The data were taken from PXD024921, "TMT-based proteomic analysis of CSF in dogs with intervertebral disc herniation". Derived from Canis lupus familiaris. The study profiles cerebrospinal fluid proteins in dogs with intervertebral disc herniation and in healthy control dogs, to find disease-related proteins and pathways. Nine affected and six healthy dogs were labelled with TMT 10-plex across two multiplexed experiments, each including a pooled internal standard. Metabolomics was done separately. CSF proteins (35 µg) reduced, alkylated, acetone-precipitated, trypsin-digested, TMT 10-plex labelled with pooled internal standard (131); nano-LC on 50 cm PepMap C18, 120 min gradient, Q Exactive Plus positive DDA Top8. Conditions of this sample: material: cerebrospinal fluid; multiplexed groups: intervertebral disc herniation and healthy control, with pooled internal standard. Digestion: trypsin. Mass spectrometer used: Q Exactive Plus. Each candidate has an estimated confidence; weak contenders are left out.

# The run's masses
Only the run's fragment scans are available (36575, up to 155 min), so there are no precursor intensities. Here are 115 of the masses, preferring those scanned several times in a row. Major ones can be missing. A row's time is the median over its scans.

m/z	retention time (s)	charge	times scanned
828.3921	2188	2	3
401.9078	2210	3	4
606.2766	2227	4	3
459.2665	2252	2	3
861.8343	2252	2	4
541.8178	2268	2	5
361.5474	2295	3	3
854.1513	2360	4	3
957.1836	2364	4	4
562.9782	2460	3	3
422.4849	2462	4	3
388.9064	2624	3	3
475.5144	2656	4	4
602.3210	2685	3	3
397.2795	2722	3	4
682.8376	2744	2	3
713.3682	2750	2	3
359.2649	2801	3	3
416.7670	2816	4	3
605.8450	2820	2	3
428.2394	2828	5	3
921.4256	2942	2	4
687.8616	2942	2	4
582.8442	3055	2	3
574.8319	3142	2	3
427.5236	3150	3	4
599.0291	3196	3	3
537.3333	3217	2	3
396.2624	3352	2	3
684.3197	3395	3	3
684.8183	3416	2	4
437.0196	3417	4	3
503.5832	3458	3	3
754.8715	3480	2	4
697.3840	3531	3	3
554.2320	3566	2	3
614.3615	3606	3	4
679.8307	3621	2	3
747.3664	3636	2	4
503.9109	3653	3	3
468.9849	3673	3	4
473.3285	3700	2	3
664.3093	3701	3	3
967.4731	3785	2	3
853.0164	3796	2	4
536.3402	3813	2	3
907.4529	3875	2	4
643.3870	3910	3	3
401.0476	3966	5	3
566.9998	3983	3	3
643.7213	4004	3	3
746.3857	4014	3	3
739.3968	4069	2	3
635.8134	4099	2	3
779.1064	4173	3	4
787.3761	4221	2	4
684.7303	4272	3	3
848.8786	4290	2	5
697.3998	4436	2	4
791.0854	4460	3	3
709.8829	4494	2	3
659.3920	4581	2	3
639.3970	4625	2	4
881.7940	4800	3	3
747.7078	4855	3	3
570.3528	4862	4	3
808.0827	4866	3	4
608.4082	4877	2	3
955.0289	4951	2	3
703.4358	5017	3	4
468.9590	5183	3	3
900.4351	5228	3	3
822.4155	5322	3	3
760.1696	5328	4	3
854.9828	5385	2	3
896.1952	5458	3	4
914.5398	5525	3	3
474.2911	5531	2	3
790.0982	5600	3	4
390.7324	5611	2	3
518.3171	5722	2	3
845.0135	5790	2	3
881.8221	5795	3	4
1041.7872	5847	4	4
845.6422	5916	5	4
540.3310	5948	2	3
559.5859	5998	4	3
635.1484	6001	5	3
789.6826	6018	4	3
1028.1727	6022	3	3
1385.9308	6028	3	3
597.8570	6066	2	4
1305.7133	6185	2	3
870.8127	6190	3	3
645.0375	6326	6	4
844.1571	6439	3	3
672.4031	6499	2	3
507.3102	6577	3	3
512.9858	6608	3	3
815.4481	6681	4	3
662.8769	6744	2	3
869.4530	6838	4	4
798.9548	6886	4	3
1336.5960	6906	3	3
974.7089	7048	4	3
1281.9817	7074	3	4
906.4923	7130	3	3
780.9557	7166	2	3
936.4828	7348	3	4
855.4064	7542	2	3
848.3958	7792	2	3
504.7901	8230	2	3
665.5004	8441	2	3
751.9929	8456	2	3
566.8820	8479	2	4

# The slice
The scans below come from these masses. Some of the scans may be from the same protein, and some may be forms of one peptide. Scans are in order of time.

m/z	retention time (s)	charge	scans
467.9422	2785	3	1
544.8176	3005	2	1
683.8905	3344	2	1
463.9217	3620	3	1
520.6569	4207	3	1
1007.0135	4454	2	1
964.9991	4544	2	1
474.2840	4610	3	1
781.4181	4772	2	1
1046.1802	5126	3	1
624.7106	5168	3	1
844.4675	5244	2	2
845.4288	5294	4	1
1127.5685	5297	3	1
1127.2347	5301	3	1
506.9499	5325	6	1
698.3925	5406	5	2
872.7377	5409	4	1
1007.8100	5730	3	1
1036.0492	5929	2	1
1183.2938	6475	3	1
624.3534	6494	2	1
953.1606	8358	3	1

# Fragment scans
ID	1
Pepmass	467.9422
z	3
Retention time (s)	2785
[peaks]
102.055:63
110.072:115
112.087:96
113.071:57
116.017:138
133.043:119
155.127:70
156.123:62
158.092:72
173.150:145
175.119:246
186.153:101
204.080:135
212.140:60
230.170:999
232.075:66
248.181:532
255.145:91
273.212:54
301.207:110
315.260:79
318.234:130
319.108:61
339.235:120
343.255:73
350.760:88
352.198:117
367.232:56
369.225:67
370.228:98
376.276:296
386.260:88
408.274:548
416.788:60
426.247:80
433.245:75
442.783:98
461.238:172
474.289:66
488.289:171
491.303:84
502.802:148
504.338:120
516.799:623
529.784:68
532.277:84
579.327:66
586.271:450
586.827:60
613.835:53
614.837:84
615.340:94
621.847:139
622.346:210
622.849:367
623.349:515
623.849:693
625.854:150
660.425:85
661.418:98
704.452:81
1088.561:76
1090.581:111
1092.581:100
Peaks accounted for: 112.087 is imm. R-NH3 | 133.043 is imm. C(cam) | 158.092 is y1-NH3 | 175.119 is y1 | 230.170 is cleaved tag | 255.145 is y2-NH3 | 315.260 is a1 | 343.255 is b1 | 350.760 is b2++ | 352.198 is y3-NH3 | 369.225 is y3 | 408.274 is b3++ | 426.247 is y4 | 488.289 is b4++ | 516.799 is b5++ | 529.784 is y7++
Sequence: (+229.16)-IK(+229.16)DC(+57.02)GPPR as its M+1 isotope
Confidence in the match: 99%
Other possibilities: n/a

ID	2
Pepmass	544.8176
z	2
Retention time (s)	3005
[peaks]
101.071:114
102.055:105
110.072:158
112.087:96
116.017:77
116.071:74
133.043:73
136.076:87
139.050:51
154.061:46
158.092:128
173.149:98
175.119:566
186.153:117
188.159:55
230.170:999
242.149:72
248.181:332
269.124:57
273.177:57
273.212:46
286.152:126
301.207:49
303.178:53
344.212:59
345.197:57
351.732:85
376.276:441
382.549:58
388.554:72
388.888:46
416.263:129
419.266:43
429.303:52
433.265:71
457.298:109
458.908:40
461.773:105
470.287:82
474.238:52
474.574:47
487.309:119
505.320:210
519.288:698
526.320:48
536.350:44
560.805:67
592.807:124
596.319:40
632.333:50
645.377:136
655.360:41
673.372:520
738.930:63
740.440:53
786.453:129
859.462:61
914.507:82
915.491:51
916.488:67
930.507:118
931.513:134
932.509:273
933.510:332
Peaks accounted for: 101.071 is imm. Q | 102.055 is imm. E | 112.087 is imm. R-NH3 | 158.092 is y1-NH3 | 175.119 is y1 | 230.170 is cleaved tag | 286.152 is y2-NH3 | 303.178 is y2 | 344.212 is b2 | 416.263 is y3 | 429.303 is a3 | 457.298 is b3 | 526.320 is b4-H2O | 632.333 is y5 | 645.377 is a5 | 655.360 is b5-H2O | 673.372 is b5 | 786.453 is b6 | 914.507 is b7
Sequence: (+229.16)-GGISEIQR
Confidence in the match: 98%
Other possibilities: n/a

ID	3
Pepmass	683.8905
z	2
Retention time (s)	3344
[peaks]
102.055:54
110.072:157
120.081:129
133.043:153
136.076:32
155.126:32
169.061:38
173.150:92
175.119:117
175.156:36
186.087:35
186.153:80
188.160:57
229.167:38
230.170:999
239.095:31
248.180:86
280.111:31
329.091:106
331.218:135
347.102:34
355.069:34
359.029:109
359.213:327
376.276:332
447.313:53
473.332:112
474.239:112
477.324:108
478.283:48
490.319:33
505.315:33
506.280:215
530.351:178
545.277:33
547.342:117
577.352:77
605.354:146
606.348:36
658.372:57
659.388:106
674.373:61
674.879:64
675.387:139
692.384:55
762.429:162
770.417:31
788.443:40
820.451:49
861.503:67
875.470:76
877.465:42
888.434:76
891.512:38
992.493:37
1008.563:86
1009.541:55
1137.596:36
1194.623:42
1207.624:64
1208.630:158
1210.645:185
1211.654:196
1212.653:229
Peaks accounted for: 102.055 is imm. E | 120.081 is imm. F | 230.170 is cleaved tag | 331.218 is a1 | 359.213 is b1 | 376.276 is y1 | 478.283 is a2 | 490.319 is y2 | 506.280 is b2 | 547.342 is y3 | 577.352 is a3 | 605.354 is b3 | 658.372 is y4-NH3 | 674.373 is b4-H2O | 674.879 is prec-H2O++ | 675.387 is y4 | 692.384 is b4 | 762.429 is y5 | 820.451 is b5 | 861.503 is y6 | 877.465 is b6 | 1008.563 is y7
Sequence: (+229.16)-EFVSQGNK(+229.16)
Confidence in the match: 99%
Other possibilities: n/a

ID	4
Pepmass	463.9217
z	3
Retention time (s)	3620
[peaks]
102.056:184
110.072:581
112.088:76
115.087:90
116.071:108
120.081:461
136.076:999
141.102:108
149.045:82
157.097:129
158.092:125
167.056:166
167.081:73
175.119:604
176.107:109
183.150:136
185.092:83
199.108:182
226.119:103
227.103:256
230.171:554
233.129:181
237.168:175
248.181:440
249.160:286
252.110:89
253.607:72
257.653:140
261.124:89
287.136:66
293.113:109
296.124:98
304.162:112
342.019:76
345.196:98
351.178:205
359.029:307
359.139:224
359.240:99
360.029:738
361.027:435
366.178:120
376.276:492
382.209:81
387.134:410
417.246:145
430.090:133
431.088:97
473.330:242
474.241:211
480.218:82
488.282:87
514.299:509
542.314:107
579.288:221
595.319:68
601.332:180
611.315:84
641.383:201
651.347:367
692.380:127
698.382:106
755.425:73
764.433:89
Peaks accounted for: 102.056 is imm. E | 110.072 is imm. H | 112.088 is imm. R-NH3 | 158.092 is y1-NH3 | 175.119 is y1 | 257.653 is y4++ | 287.136 is y2-NH3 | 304.162 is y2 | 351.178 is b3 | 366.178 is HID internal | 417.246 is y3 | 480.218 is NHID internal | 514.299 is y4 | 579.288 is b5 | 601.332 is y5 | 692.380 is b6 | 698.382 is y6
Sequence: VNHIDLPSPIER
Confidence in the match: 99%
Other possibilities: n/a

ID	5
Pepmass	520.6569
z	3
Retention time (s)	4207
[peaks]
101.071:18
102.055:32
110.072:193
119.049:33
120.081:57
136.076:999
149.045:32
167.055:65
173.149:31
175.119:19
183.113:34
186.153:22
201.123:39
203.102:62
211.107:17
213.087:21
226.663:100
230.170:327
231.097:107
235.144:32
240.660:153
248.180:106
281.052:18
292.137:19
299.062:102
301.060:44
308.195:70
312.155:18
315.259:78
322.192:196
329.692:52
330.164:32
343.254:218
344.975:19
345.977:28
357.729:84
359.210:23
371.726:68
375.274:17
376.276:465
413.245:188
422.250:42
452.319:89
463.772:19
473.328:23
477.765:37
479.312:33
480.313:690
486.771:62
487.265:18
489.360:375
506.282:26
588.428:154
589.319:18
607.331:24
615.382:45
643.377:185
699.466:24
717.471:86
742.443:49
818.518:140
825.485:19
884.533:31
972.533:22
Peaks accounted for: 102.055 is imm. E | 110.072 is imm. H | 136.076 is imm. Y | 183.113 is VT-H2O internal | 201.123 is VT internal | 203.102 is TE-CO internal | 213.087 is TE-H2O internal | 230.170 is cleaved tag | 231.097 is TE internal | 240.660 is b2++ | 312.155 is VTE-H2O internal | 315.259 is a1 | 322.192 is b3++ | 330.164 is VTE internal | 343.254 is b1 | 371.726 is b4++ | 376.276 is y1 | 413.245 is b5-H2O++ | 422.250 is b5++ | 452.319 is a2 | 477.765 is b6-H2O++ | 480.313 is b2 | 486.771 is b6++ | 489.360 is y2 | 588.428 is y3 | 615.382 is a3 | 643.377 is b3 | 699.466 is y4-H2O | 717.471 is y4 | 742.443 is b4 | 818.518 is y5 | 825.485 is b5-H2O | 972.533 is b6
Sequence: (+229.16)-LHYVTEVIK(+229.16)
Confidence in the match: 99%
Other possibilities: n/a

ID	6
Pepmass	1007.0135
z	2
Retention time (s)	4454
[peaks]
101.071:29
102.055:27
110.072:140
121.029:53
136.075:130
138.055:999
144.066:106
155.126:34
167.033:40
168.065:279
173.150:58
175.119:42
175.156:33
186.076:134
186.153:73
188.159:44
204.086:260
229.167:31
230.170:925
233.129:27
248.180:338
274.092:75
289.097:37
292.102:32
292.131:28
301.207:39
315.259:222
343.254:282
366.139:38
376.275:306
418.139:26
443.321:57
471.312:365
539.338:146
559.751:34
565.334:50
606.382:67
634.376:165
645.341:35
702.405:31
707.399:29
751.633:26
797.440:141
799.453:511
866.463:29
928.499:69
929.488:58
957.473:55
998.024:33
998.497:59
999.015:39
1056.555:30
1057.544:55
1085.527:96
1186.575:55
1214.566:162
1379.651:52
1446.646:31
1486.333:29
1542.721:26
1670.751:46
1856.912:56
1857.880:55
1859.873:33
Peaks accounted for: 101.071 is imm. Q | 102.055 is imm. E | 136.075 is imm. Y | 230.170 is cleaved tag | 289.097 is C(+57.02)Q internal | 292.131 is QY internal | 315.259 is a1 | 343.254 is b1 | 376.275 is y1 | 418.139 is C(+57.02)QE internal | 443.321 is a2 | 471.312 is b2 | 539.338 is y2 | 606.382 is a3 | 634.376 is b3 | 702.405 is y3 | 797.440 is b4 | 799.453 is y4 | 928.499 is y5 | 957.473 is b5 | 998.497 is prec-NH3++ | 1056.555 is y6 | 1085.527 is b6 | 1186.575 is a7 | 1214.566 is b7 | 1379.651 is y8 | 1542.721 is y9
Sequence: (+229.16)-IQYYC(+57.02)QEPYYK(+229.16)
Confidence in the match: 99%
Other possibilities: n/a

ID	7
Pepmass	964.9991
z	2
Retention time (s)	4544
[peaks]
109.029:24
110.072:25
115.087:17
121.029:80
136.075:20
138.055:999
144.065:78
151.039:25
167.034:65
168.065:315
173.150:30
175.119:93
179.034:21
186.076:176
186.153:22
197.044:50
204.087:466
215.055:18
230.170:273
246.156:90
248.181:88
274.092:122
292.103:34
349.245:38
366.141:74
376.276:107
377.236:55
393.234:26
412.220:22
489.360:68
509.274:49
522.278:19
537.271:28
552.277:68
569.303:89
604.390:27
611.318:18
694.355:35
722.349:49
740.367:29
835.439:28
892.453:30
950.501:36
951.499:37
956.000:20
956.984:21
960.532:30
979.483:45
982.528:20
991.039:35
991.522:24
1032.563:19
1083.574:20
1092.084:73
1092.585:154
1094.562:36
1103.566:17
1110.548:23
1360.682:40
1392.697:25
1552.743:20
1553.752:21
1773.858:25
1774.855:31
Peaks accounted for: 175.119 is y1 | 230.170 is cleaved tag | 246.156 is y2 | 349.245 is a1 | 377.236 is b1 | 509.274 is a2 | 537.271 is b2 | 552.277 is y5-NH3 | 569.303 is y5 | 694.355 is a4 | 722.349 is b4 | 740.367 is y7 | 835.439 is b5 | 892.453 is b6 | 950.501 is y9 | 951.499 is y9 iso1 | 956.000 is prec-H2O++ | 979.483 is b7 | 1094.562 is y11 | 1360.682 is b11 | 1392.697 is y14 | 1552.743 is y15 | 1553.752 is y15 iso1
Sequence: (+229.16)-FC(+57.02)GQLGSPLGNPPEAR
Confidence in the match: 99%
Other possibilities: n/a

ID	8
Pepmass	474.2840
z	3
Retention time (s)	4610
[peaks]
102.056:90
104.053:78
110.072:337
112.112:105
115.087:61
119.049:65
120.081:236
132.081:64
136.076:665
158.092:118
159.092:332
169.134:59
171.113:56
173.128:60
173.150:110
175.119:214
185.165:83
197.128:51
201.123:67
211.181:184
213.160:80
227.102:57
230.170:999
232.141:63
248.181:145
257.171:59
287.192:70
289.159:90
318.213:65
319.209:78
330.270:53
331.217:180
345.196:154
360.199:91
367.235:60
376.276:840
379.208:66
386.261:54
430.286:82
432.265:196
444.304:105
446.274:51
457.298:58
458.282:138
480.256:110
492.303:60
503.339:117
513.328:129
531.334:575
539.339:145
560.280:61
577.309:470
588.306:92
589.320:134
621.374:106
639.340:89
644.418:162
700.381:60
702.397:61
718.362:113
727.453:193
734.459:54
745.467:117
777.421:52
Peaks accounted for: 120.081 is imm. F | 158.092 is y1-NH3 | 175.119 is y1 | 230.170 is cleaved tag | 289.159 is y5++ | 331.217 is b1 | 379.208 is y3 | 432.265 is b2 | 480.256 is y4 | 503.339 is a3 | 513.328 is b3-H2O | 531.334 is b3 | 560.280 is y5-NH3 | 577.309 is y5 | 644.418 is b4 | 727.453 is b5-H2O | 745.467 is b5 | 777.421 is y7
Sequence: (+229.16)-TTVITVPTGFR
Confidence in the match: 99%
Other possibilities: n/a

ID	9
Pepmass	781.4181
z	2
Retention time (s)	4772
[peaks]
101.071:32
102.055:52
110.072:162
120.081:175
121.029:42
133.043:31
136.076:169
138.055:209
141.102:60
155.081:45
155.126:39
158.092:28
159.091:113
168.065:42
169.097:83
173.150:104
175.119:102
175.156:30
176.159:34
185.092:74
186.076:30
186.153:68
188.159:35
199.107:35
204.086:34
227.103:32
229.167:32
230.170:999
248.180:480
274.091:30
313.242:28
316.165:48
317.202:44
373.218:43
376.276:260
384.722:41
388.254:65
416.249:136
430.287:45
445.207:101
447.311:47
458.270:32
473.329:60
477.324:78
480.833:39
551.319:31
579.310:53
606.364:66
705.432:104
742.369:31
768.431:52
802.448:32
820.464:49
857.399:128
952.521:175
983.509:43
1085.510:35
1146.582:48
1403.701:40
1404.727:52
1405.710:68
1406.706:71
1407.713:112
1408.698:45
Peaks accounted for: 102.055 is imm. E | 136.076 is imm. Y | 159.091 is imm. W | 230.170 is cleaved tag | 376.276 is y1 | 388.254 is a1 | 416.249 is b1 | 477.324 is y2 | 551.319 is a2 | 579.310 is b2 | 606.364 is y3 | 705.432 is y4 | 742.369 is b3 | 802.448 is y5-H2O | 820.464 is y5 | 857.399 is b4 | 983.509 is y6 | 1085.510 is b6 | 1146.582 is y7
Sequence: (+229.16)-WYYDVETK(+229.16)
Confidence in the match: 99%
Other possibilities: n/a

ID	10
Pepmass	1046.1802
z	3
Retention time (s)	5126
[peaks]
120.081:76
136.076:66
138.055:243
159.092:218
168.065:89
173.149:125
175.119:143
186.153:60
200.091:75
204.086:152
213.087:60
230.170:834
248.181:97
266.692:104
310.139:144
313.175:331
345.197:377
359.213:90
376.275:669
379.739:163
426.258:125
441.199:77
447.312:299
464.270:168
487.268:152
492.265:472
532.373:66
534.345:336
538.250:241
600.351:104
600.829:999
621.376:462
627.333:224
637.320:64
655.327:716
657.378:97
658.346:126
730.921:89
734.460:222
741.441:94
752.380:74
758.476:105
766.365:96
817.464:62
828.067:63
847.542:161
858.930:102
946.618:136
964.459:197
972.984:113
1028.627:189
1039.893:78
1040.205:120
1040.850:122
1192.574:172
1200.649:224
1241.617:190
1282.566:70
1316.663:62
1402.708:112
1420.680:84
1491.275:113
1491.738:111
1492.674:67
Peaks accounted for: 120.081 is imm. F | 136.076 is imm. Y | 159.092 is imm. W | 213.087 is PD internal | 230.170 is cleaved tag | 266.692 is y2++ | 310.139 is PPD internal | 345.197 is b1 | 376.275 is y1 | 379.739 is y4++ | 441.199 is PDID internal | 464.270 is a2 | 492.265 is b2 | 532.373 is y2 | 538.250 is PPDID internal | 600.829 is y8++ | 627.333 is a3 | 637.320 is b3-H2O | 655.327 is b3 | 658.346 is y9++ | 741.441 is y4-NH3 | 752.380 is b4 | 758.476 is y4 | 828.067 is y19+++ | 858.930 is y12++ | 964.459 is b6 | 972.984 is y14++ | 1192.574 is b8 | 1200.649 is y8 | 1402.708 is y10 | 1420.680 is b10
Sequence: (+229.16)-DFYPPDIDVEWQSN(+0.98)GQQEPERK(+229.16)
Confidence in the match: 99%
Other possibilities: n/a

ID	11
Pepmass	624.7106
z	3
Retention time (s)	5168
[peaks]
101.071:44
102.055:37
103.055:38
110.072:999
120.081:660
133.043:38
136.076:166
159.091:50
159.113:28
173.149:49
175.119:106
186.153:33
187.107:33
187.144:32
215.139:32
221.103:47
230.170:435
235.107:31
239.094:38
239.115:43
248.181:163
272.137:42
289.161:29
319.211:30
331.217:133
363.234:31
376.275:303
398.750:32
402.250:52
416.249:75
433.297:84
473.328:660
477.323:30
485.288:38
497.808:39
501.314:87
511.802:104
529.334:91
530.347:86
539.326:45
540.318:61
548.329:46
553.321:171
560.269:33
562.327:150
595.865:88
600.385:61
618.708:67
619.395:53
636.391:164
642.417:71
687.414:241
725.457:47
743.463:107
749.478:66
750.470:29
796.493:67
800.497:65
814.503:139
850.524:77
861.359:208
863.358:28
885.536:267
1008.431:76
Peaks accounted for: 110.072 is imm. H | 136.076 is imm. Y | 159.091 is imm. W | 187.144 is LT-CO internal | 215.139 is LT internal | 221.103 is HT-H2O internal | 230.170 is cleaved tag | 239.115 is HT internal | 376.275 is y1 | 416.249 is b1 | 473.328 is y2 | 485.288 is y6-H2O++ | 511.802 is b7++ | 529.334 is b2 | 553.321 is b8-H2O++ | 562.327 is b8++ | 618.708 is prec-H2O+++ | 636.391 is y3 | 642.417 is b3 | 725.457 is b4-H2O | 743.463 is b4 | 749.478 is y4 | 796.493 is b5-H2O | 814.503 is b5 | 850.524 is y5 | 885.536 is b6
Sequence: (+229.16)-WILTAAHTLYPK(+229.16)
Confidence in the match: 99%
Other possibilities: n/a

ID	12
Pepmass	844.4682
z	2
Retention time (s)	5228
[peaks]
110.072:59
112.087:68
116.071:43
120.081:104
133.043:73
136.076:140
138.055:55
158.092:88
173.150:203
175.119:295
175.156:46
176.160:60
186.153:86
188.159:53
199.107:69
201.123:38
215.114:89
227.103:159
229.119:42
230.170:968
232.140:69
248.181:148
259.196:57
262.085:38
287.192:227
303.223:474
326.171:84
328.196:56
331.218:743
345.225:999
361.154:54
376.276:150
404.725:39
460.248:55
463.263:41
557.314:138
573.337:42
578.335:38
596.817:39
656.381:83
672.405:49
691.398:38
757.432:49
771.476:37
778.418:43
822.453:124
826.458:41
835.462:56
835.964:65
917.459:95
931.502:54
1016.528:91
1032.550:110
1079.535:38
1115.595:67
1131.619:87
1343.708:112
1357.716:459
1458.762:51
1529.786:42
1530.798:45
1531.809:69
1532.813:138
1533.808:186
Peaks accounted for: 112.087 is imm. R-NH3 | 133.043 is imm. C(cam) | 158.092 is y1-NH3 | 175.119 is y1 | 199.107 is PE-CO internal | 201.123 is VT internal | 215.114 is y2-NH3 | 227.103 is PE internal | 229.119 is EV internal | 230.170 is cleaved tag | 232.140 is y2 | 262.085 is TC(+57.02) internal | 303.223 is a1 | 326.171 is PEV internal | 328.196 is y3-NH3 | 331.218 is b1 | 345.225 is y3 | 361.154 is VTC(+57.02) internal | 460.248 is y4 | 557.314 is b3 | 573.337 is y5 | 656.381 is b4 | 672.405 is y6 | 757.432 is b5 | 771.476 is y7 | 835.462 is prec-H2O++ | 835.964 is prec-H2O++ iso1 | 917.459 is b6 | 931.502 is y8 | 1016.528 is b7 | 1032.550 is y9 | 1115.595 is b8 | 1131.619 is y10 | 1343.708 is b10 | 1357.716 is y12
Sequence: (+229.16)-TPEVTC(+57.02)VVLDLGR
Confidence in the match: 99%
Other possibilities: n/a

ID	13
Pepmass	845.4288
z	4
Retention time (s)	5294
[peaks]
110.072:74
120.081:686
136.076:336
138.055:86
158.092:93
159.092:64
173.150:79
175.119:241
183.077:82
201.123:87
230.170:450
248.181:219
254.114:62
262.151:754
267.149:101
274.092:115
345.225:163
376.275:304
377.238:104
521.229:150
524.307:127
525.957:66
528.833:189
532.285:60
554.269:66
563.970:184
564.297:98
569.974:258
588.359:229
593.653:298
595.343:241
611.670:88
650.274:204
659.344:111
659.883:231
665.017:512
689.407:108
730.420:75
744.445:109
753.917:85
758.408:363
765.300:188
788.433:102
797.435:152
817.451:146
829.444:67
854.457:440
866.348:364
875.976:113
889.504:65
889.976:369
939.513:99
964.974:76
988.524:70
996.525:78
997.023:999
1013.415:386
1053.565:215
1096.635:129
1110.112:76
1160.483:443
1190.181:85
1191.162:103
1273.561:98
Peaks accounted for: 120.081 is imm. F | 158.092 is y1-NH3 | 175.119 is y1 | 230.170 is cleaved tag | 262.151 is y2 | 521.229 is y5 | 528.833 is b5++ | 569.974 is b11+++ | 593.653 is b12+++ | 650.274 is y6 | 659.883 is b7++ | 665.017 is b14+++ | 753.917 is b9++ | 765.300 is y7 | 788.433 is b10-H2O++ | 797.435 is b10++ | 854.457 is b11++ | 866.348 is y8 | 889.976 is b12++ | 939.513 is b13++ | 997.023 is b14++ | 1013.415 is y9 | 1053.565 is b15++ | 1110.112 is b16++ | 1160.483 is y10 | 1273.561 is y11
Sequence: (+229.16)-K(+229.16)RPTDFDTSSNAVDLLFFTDESGDSR
Confidence in the match: 99%
Other possibilities: n/a

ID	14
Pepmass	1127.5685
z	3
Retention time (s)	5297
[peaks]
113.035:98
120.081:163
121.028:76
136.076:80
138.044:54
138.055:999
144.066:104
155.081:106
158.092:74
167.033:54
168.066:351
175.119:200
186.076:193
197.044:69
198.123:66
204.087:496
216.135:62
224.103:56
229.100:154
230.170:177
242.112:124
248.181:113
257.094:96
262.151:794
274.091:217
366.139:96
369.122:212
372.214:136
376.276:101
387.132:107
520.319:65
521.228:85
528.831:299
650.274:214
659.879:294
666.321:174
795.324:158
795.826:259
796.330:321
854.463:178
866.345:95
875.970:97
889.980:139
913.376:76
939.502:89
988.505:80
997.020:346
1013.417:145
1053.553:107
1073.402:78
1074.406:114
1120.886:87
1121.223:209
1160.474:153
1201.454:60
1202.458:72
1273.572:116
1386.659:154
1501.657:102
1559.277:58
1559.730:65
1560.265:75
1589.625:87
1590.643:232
Peaks accounted for: 120.081 is imm. F | 158.092 is y1-NH3 | 175.119 is y1 | 230.170 is cleaved tag | 262.151 is y2 | 520.319 is b5-NH3++ | 521.228 is y5 | 528.831 is b5++ | 650.274 is y6 | 659.879 is b7++ | 854.463 is b11++ | 866.345 is y8 | 889.980 is b12++ | 939.502 is b13++ | 988.505 is b14-NH3++ | 997.020 is b14++ | 1013.417 is y9 | 1053.553 is b15++ | 1120.886 is prec-H2O+++ | 1121.223 is prec-NH3+++ | 1160.474 is y10 | 1273.572 is y11 | 1386.659 is y12 | 1501.657 is y13 | 1559.277 is b24++
Sequence: (+229.16)-K(+229.16)RPTDFDTSSNAVDLLFFTDESGDSR as its M+2 isotope
Confidence in the match: 99%
Other possibilities: n/a

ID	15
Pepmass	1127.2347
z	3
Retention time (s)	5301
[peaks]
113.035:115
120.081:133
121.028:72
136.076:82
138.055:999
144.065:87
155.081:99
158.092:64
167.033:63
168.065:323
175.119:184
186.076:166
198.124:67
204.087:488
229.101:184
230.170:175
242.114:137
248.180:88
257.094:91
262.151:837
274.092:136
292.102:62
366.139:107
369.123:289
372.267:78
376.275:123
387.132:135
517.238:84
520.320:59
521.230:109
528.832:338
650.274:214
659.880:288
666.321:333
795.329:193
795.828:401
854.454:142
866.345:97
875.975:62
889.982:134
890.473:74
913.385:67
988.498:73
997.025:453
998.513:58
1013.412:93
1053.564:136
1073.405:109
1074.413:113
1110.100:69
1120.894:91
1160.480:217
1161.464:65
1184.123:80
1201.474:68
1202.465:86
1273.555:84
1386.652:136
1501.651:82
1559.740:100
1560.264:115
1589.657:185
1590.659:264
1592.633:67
Peaks accounted for: 120.081 is imm. F | 158.092 is y1-NH3 | 175.119 is y1 | 230.170 is cleaved tag | 262.151 is y2 | 372.267 is b2++ | 520.320 is b5-NH3++ | 521.230 is y5 | 528.832 is b5++ | 650.274 is y6 | 659.880 is b7++ | 854.454 is b11++ | 866.345 is y8 | 889.982 is b12++ | 988.498 is b14-NH3++ | 997.025 is b14++ | 1013.412 is y9 | 1053.564 is b15++ | 1110.100 is b16++ | 1120.894 is prec-H2O+++ | 1160.480 is y10 | 1273.555 is y11 | 1386.652 is y12
Sequence: (+229.16)-K(+229.16)RPTDFDTSSNAVDLLFFTDESGDSR as its M+1 isotope
Confidence in the match: 99%
Other possibilities: n/a

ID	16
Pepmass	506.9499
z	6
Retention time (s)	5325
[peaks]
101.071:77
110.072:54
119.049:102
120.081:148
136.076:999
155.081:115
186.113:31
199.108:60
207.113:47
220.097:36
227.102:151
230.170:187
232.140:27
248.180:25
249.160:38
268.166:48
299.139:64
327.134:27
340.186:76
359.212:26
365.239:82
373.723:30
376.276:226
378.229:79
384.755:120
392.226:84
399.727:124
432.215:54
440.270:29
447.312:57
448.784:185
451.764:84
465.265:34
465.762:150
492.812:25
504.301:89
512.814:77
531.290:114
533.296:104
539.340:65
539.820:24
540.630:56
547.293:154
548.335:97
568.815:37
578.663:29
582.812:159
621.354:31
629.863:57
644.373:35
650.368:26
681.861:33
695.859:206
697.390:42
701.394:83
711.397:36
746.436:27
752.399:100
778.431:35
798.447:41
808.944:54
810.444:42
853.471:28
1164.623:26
Peaks accounted for: 101.071 is imm. Q | 136.076 is imm. Y | 230.170 is cleaved tag | 299.139 is GPSG internal | 327.134 is GDPG internal | 376.276 is y1 | 399.727 is b6++ | 644.373 is b4 | 701.394 is b5 | 798.447 is b6
Sequence: (+229.16)-RGNSGPPGAIGQK(+229.16)GDPGYPGPSGPK(+229.16) as its M+1 isotope
Confidence in the match: 55%
Other possibilities: n/a

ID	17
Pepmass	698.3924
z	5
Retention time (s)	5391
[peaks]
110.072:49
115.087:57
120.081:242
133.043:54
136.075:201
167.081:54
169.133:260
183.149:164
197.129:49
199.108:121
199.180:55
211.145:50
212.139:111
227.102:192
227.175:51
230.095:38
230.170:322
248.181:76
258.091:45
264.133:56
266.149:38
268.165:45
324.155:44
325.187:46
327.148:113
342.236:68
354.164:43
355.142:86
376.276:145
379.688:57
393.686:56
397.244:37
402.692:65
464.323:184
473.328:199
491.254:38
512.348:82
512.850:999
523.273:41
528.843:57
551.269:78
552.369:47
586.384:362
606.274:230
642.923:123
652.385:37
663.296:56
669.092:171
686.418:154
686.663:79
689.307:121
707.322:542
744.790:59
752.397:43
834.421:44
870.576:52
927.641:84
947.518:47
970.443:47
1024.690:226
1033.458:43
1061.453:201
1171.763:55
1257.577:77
Peaks accounted for: 120.081 is imm. F | 133.043 is imm. C(cam) | 169.133 is PV-CO internal | 183.149 is PL-CO internal | 197.129 is PV internal | 199.108 is TP internal | 199.180 is LI-CO internal | 211.145 is PL internal | 227.102 is PE internal | 227.175 is LI internal | 230.095 is PC(+57.02)-CO internal | 230.170 is cleaved tag | 258.091 is PC(+57.02) internal | 268.165 is PLG internal | 324.155 is PEP internal | 325.187 is PLGG internal | 342.236 is y5+++ | 355.142 is PPC(+57.02) internal | 376.276 is y1 | 397.244 is PSVL internal | 464.323 is y4++ | 473.328 is y2 | 491.254 is b2 | 512.850 is y5++ | 552.369 is PPK(+229.16) internal | 586.384 is y6++ | 606.274 is b3 | 642.923 is y7++ | 669.092 is y15+++ | 689.307 is b4-H2O | 707.322 is b4 | 927.641 is y4 | 1024.690 is y5 | 1033.458 is a7 | 1061.453 is b7 | 1171.763 is y6 | 1257.577 is b9
Sequence: (+229.16)-C(+57.02)TDTPPC(+57.02)PVPEPLGGPSVLIFPPK(+229.16)PK(+229.16)
Confidence in the match: 90%
Other possibilities: n/a

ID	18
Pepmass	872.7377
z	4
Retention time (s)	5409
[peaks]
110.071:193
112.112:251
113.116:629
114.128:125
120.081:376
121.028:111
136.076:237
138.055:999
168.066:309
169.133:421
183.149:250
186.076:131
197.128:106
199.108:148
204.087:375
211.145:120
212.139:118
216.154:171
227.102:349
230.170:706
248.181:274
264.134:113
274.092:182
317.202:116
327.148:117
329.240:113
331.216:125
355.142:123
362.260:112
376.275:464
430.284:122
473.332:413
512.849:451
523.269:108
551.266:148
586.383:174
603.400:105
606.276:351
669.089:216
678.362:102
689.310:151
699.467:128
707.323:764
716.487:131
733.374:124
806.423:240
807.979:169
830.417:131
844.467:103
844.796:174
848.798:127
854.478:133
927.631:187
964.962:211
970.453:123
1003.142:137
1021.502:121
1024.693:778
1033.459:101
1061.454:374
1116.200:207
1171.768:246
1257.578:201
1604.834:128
The same neutral mass as scan 17, at another charge and at about the same time. Shared peaks include scan 17's y1, y2, y4, y5, y5++, y6, y6++ and y15+++.
Peaks accounted for: 120.081 is imm. F | 230.170 is cleaved tag | 355.142 is PPC(+57.02) internal | 376.275 is y1 | 473.332 is y2 | 512.849 is y5++ | 551.266 is PPC(+57.02)PV internal | 586.383 is y6++ | 606.276 is b3 | 669.089 is y15+++ | 689.310 is b4-H2O | 699.467 is y8++ | 707.323 is b4 | 927.631 is y4 | 1003.142 is y15++ | 1024.693 is y5 | 1033.459 is a7 | 1061.454 is b7 | 1171.768 is y6 | 1257.578 is b9
Sequence: (+229.16)-C(+57.02)TDTPPC(+57.02)PVPEPLGGPSVLIFPPK(+229.16)PK(+229.16)
Confidence in the match: 90%
Other possibilities: n/a

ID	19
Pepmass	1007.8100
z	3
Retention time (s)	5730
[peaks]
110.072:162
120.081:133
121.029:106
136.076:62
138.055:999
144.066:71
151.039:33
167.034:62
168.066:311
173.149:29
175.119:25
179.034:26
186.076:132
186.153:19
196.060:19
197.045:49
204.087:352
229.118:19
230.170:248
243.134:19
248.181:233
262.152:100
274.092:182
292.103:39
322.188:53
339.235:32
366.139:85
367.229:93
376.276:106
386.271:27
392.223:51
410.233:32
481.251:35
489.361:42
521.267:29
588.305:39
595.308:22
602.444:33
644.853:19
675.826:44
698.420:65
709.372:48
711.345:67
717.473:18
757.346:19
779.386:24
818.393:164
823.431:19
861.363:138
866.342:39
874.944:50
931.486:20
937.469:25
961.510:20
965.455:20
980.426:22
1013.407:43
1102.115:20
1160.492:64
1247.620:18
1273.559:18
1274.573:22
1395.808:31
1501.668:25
Against scan 13, the neutral mass is about 357.28 Da lighter. Shared peaks include that scan's y1, y2, y8, y9, y10 and y11. Shifted by that mass, divided by the ion's charge: that scan's b7++ to 481.251 (b6++ here), b11++ to 675.826 (b10++ here), b12++ to 711.345 (b11++ here), b14++ to 818.393 (b13++ here), b15++ to 874.944 (b14++ here).
Peaks accounted for: 120.081 is imm. F | 175.119 is y1 | 230.170 is cleaved tag | 262.152 is y2 | 386.271 is b1 | 481.251 is b6++ | 675.826 is b10++ | 711.345 is b11++ | 818.393 is b13++ | 866.342 is y8 | 874.944 is b14++ | 931.486 is b15++ | 961.510 is b6 | 1013.407 is y9 | 1160.492 is y10 | 1273.559 is y11 | 1274.573 is y11 iso1 | 1501.668 is y13
Sequence: (+229.16)-RPTDFDTSSNAVDLLFFTDESGDSR
Confidence in the match: 98%
Other possibilities: n/a

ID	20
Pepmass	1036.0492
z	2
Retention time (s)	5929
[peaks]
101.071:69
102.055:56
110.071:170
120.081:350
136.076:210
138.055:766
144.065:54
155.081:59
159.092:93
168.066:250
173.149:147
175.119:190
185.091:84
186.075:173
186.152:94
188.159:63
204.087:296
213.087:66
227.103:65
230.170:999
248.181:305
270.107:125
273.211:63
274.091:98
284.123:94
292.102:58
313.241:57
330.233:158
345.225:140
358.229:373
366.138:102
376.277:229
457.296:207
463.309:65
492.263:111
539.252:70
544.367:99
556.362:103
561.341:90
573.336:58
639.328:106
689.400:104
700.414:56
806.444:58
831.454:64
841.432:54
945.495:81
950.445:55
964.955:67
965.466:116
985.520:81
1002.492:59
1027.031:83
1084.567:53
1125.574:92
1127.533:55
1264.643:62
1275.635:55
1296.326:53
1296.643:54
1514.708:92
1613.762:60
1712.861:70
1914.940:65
Peaks accounted for: -
Sequence: unknown

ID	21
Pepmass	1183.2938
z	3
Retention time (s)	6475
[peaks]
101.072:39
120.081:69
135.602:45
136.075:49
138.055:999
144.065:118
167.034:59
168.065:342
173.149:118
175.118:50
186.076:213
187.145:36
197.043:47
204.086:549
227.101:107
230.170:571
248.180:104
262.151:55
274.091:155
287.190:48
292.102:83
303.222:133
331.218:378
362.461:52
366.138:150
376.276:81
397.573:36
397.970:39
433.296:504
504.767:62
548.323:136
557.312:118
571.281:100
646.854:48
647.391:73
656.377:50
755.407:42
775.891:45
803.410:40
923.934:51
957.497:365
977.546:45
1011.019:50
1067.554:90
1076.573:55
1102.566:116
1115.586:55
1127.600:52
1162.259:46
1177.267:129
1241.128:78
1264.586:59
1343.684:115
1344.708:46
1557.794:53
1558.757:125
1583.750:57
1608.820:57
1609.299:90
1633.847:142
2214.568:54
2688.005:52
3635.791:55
Peaks accounted for: 101.072 is imm. Q | 120.081 is imm. F | 230.170 is cleaved tag | 303.222 is a1 | 331.218 is b1 | 376.276 is y1 | 433.296 is y2 | 548.323 is y3 | 557.312 is b3 | 647.391 is y4 | 656.377 is b4 | 957.497 is b15++ | 1067.554 is y7 | 1102.566 is y17++ | 1115.586 is b8 | 1177.267 is prec-NH3+++ | 1343.684 is b10 | 1557.794 is b25++ | 1608.820 is y26++ | 1633.847 is y12
Sequence: (+229.16)-TPEVTC(+57.02)VVLDLGREDPEVQISWFVDGK(+229.16) as its M+1 isotope
Confidence in the match: 90%
Other possibilities: n/a

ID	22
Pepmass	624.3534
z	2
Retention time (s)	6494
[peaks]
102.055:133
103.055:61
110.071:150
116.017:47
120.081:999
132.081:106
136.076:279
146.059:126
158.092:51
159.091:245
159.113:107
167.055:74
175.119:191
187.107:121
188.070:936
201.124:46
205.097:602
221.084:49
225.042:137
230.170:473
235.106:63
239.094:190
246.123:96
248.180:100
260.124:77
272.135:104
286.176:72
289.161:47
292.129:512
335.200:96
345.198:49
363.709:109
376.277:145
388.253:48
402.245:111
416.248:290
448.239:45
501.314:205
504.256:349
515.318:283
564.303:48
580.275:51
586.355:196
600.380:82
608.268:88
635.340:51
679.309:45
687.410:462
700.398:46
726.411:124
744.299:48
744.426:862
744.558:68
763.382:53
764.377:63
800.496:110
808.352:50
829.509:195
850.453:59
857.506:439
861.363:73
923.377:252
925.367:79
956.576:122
Peaks accounted for: 159.091 is imm. W | 205.097 is y1 | 230.170 is cleaved tag | 292.129 is y2 | 388.253 is a1 | 416.248 is b1 | 515.318 is b2 | 586.355 is b3 | 726.411 is b5-H2O | 744.426 is b5 | 829.509 is a6 | 857.506 is b6 | 956.576 is b7
Sequence: (+229.16)-WVATGIVSW
Confidence in the match: 99%
Other possibilities: n/a

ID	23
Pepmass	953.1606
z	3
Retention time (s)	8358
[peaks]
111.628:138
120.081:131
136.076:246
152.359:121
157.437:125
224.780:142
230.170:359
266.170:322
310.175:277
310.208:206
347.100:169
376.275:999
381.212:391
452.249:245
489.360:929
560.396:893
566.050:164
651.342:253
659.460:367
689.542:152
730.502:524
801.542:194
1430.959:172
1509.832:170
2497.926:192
Peaks accounted for: -
Sequence: unknown

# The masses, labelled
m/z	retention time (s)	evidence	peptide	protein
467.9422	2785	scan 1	(+229.16)-IK(+229.16)DC(+57.02)GPPR as its M+1 isotope	Complement C1r subcomponent (A0A8C0Z4Z5)
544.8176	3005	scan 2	(+229.16)-GGISEIQR	Complement C1r subcomponent (A0A8C0Z4Z5)
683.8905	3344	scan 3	(+229.16)-EFVSQGNK(+229.16)	Complement C1r subcomponent (A0A8C0Z4Z5)
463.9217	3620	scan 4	VNHIDLPSPIER	Ig-like domain-containing protein (A0A8I3RZS1)
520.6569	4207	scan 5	(+229.16)-LHYVTEVIK(+229.16)	Complement C1r subcomponent (A0A8C0Z4Z5)
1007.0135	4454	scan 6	(+229.16)-IQYYC(+57.02)QEPYYK(+229.16)	Complement C1r subcomponent (A0A8C0Z4Z5)
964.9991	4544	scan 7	(+229.16)-FC(+57.02)GQLGSPLGNPPEAR	Complement C1r subcomponent (A0A8C0Z4Z5)
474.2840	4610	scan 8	(+229.16)-TTVITVPTGFR	Complement C1r subcomponent (A0A8C0Z4Z5)
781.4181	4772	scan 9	(+229.16)-WYYDVETK(+229.16)	COL6A3
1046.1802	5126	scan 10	(+229.16)-DFYPPDIDVEWQSN(+0.98)GQQEPERK(+229.16)	Ig-like domain-containing protein (A0A8I3RZS1)
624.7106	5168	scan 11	(+229.16)-WILTAAHTLYPK(+229.16)	Complement C1r subcomponent (A0A8C0Z4Z5)
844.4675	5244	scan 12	(+229.16)-TPEVTC(+57.02)VVLDLGR	Ig-like domain-containing protein (A0A8I3RZS1)
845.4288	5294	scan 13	(+229.16)-K(+229.16)RPTDFDTSSNAVDLLFFTDESGDSR	Complement C1r subcomponent (A0A8C0Z4Z5)
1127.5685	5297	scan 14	(+229.16)-K(+229.16)RPTDFDTSSNAVDLLFFTDESGDSR as its M+2 isotope	Complement C1r subcomponent (A0A8C0Z4Z5)
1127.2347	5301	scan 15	(+229.16)-K(+229.16)RPTDFDTSSNAVDLLFFTDESGDSR as its M+1 isotope	Complement C1r subcomponent (A0A8C0Z4Z5)
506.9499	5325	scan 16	(+229.16)-RGNSGPPGAIGQK(+229.16)GDPGYPGPSGPK(+229.16) as its M+1 isotope (uncertain)	COL6A3, if the peptide is right
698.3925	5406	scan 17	(+229.16)-C(+57.02)TDTPPC(+57.02)PVPEPLGGPSVLIFPPK(+229.16)PK(+229.16)	Ig-like domain-containing protein (A0A8I3RZS1)
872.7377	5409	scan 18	(+229.16)-C(+57.02)TDTPPC(+57.02)PVPEPLGGPSVLIFPPK(+229.16)PK(+229.16)	Ig-like domain-containing protein (A0A8I3RZS1)
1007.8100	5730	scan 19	(+229.16)-RPTDFDTSSNAVDLLFFTDESGDSR	Complement C1r subcomponent (A0A8C0Z4Z5)
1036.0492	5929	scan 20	no label	-
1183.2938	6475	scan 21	(+229.16)-TPEVTC(+57.02)VVLDLGREDPEVQISWFVDGK(+229.16) as its M+1 isotope	Ig-like domain-containing protein (A0A8I3RZS1)
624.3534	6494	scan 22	(+229.16)-WVATGIVSW	Complement C1r subcomponent (A0A8C0Z4Z5)
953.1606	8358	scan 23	no label	-

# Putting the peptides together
- Scans 1, 2, 3, 5, 6, 7, 8, 11, 13, 14, 15, 19 and 22: 11 peptides of Complement C1r subcomponent (A0A8C0Z4Z5). These scans cover residues 120-130, 163-186, 346-371, 375-383, 448-455, 477-487, 492-499, 571-582 and 743-751 of its 780 residues.
- Scans 4, 10, 12, 17, 18 and 21: 5 peptides of Ig-like domain-containing protein (A0A8I3RZS1). These scans cover residues 241-266, 274-300, 341-352 and 390-411 of its 468 residues.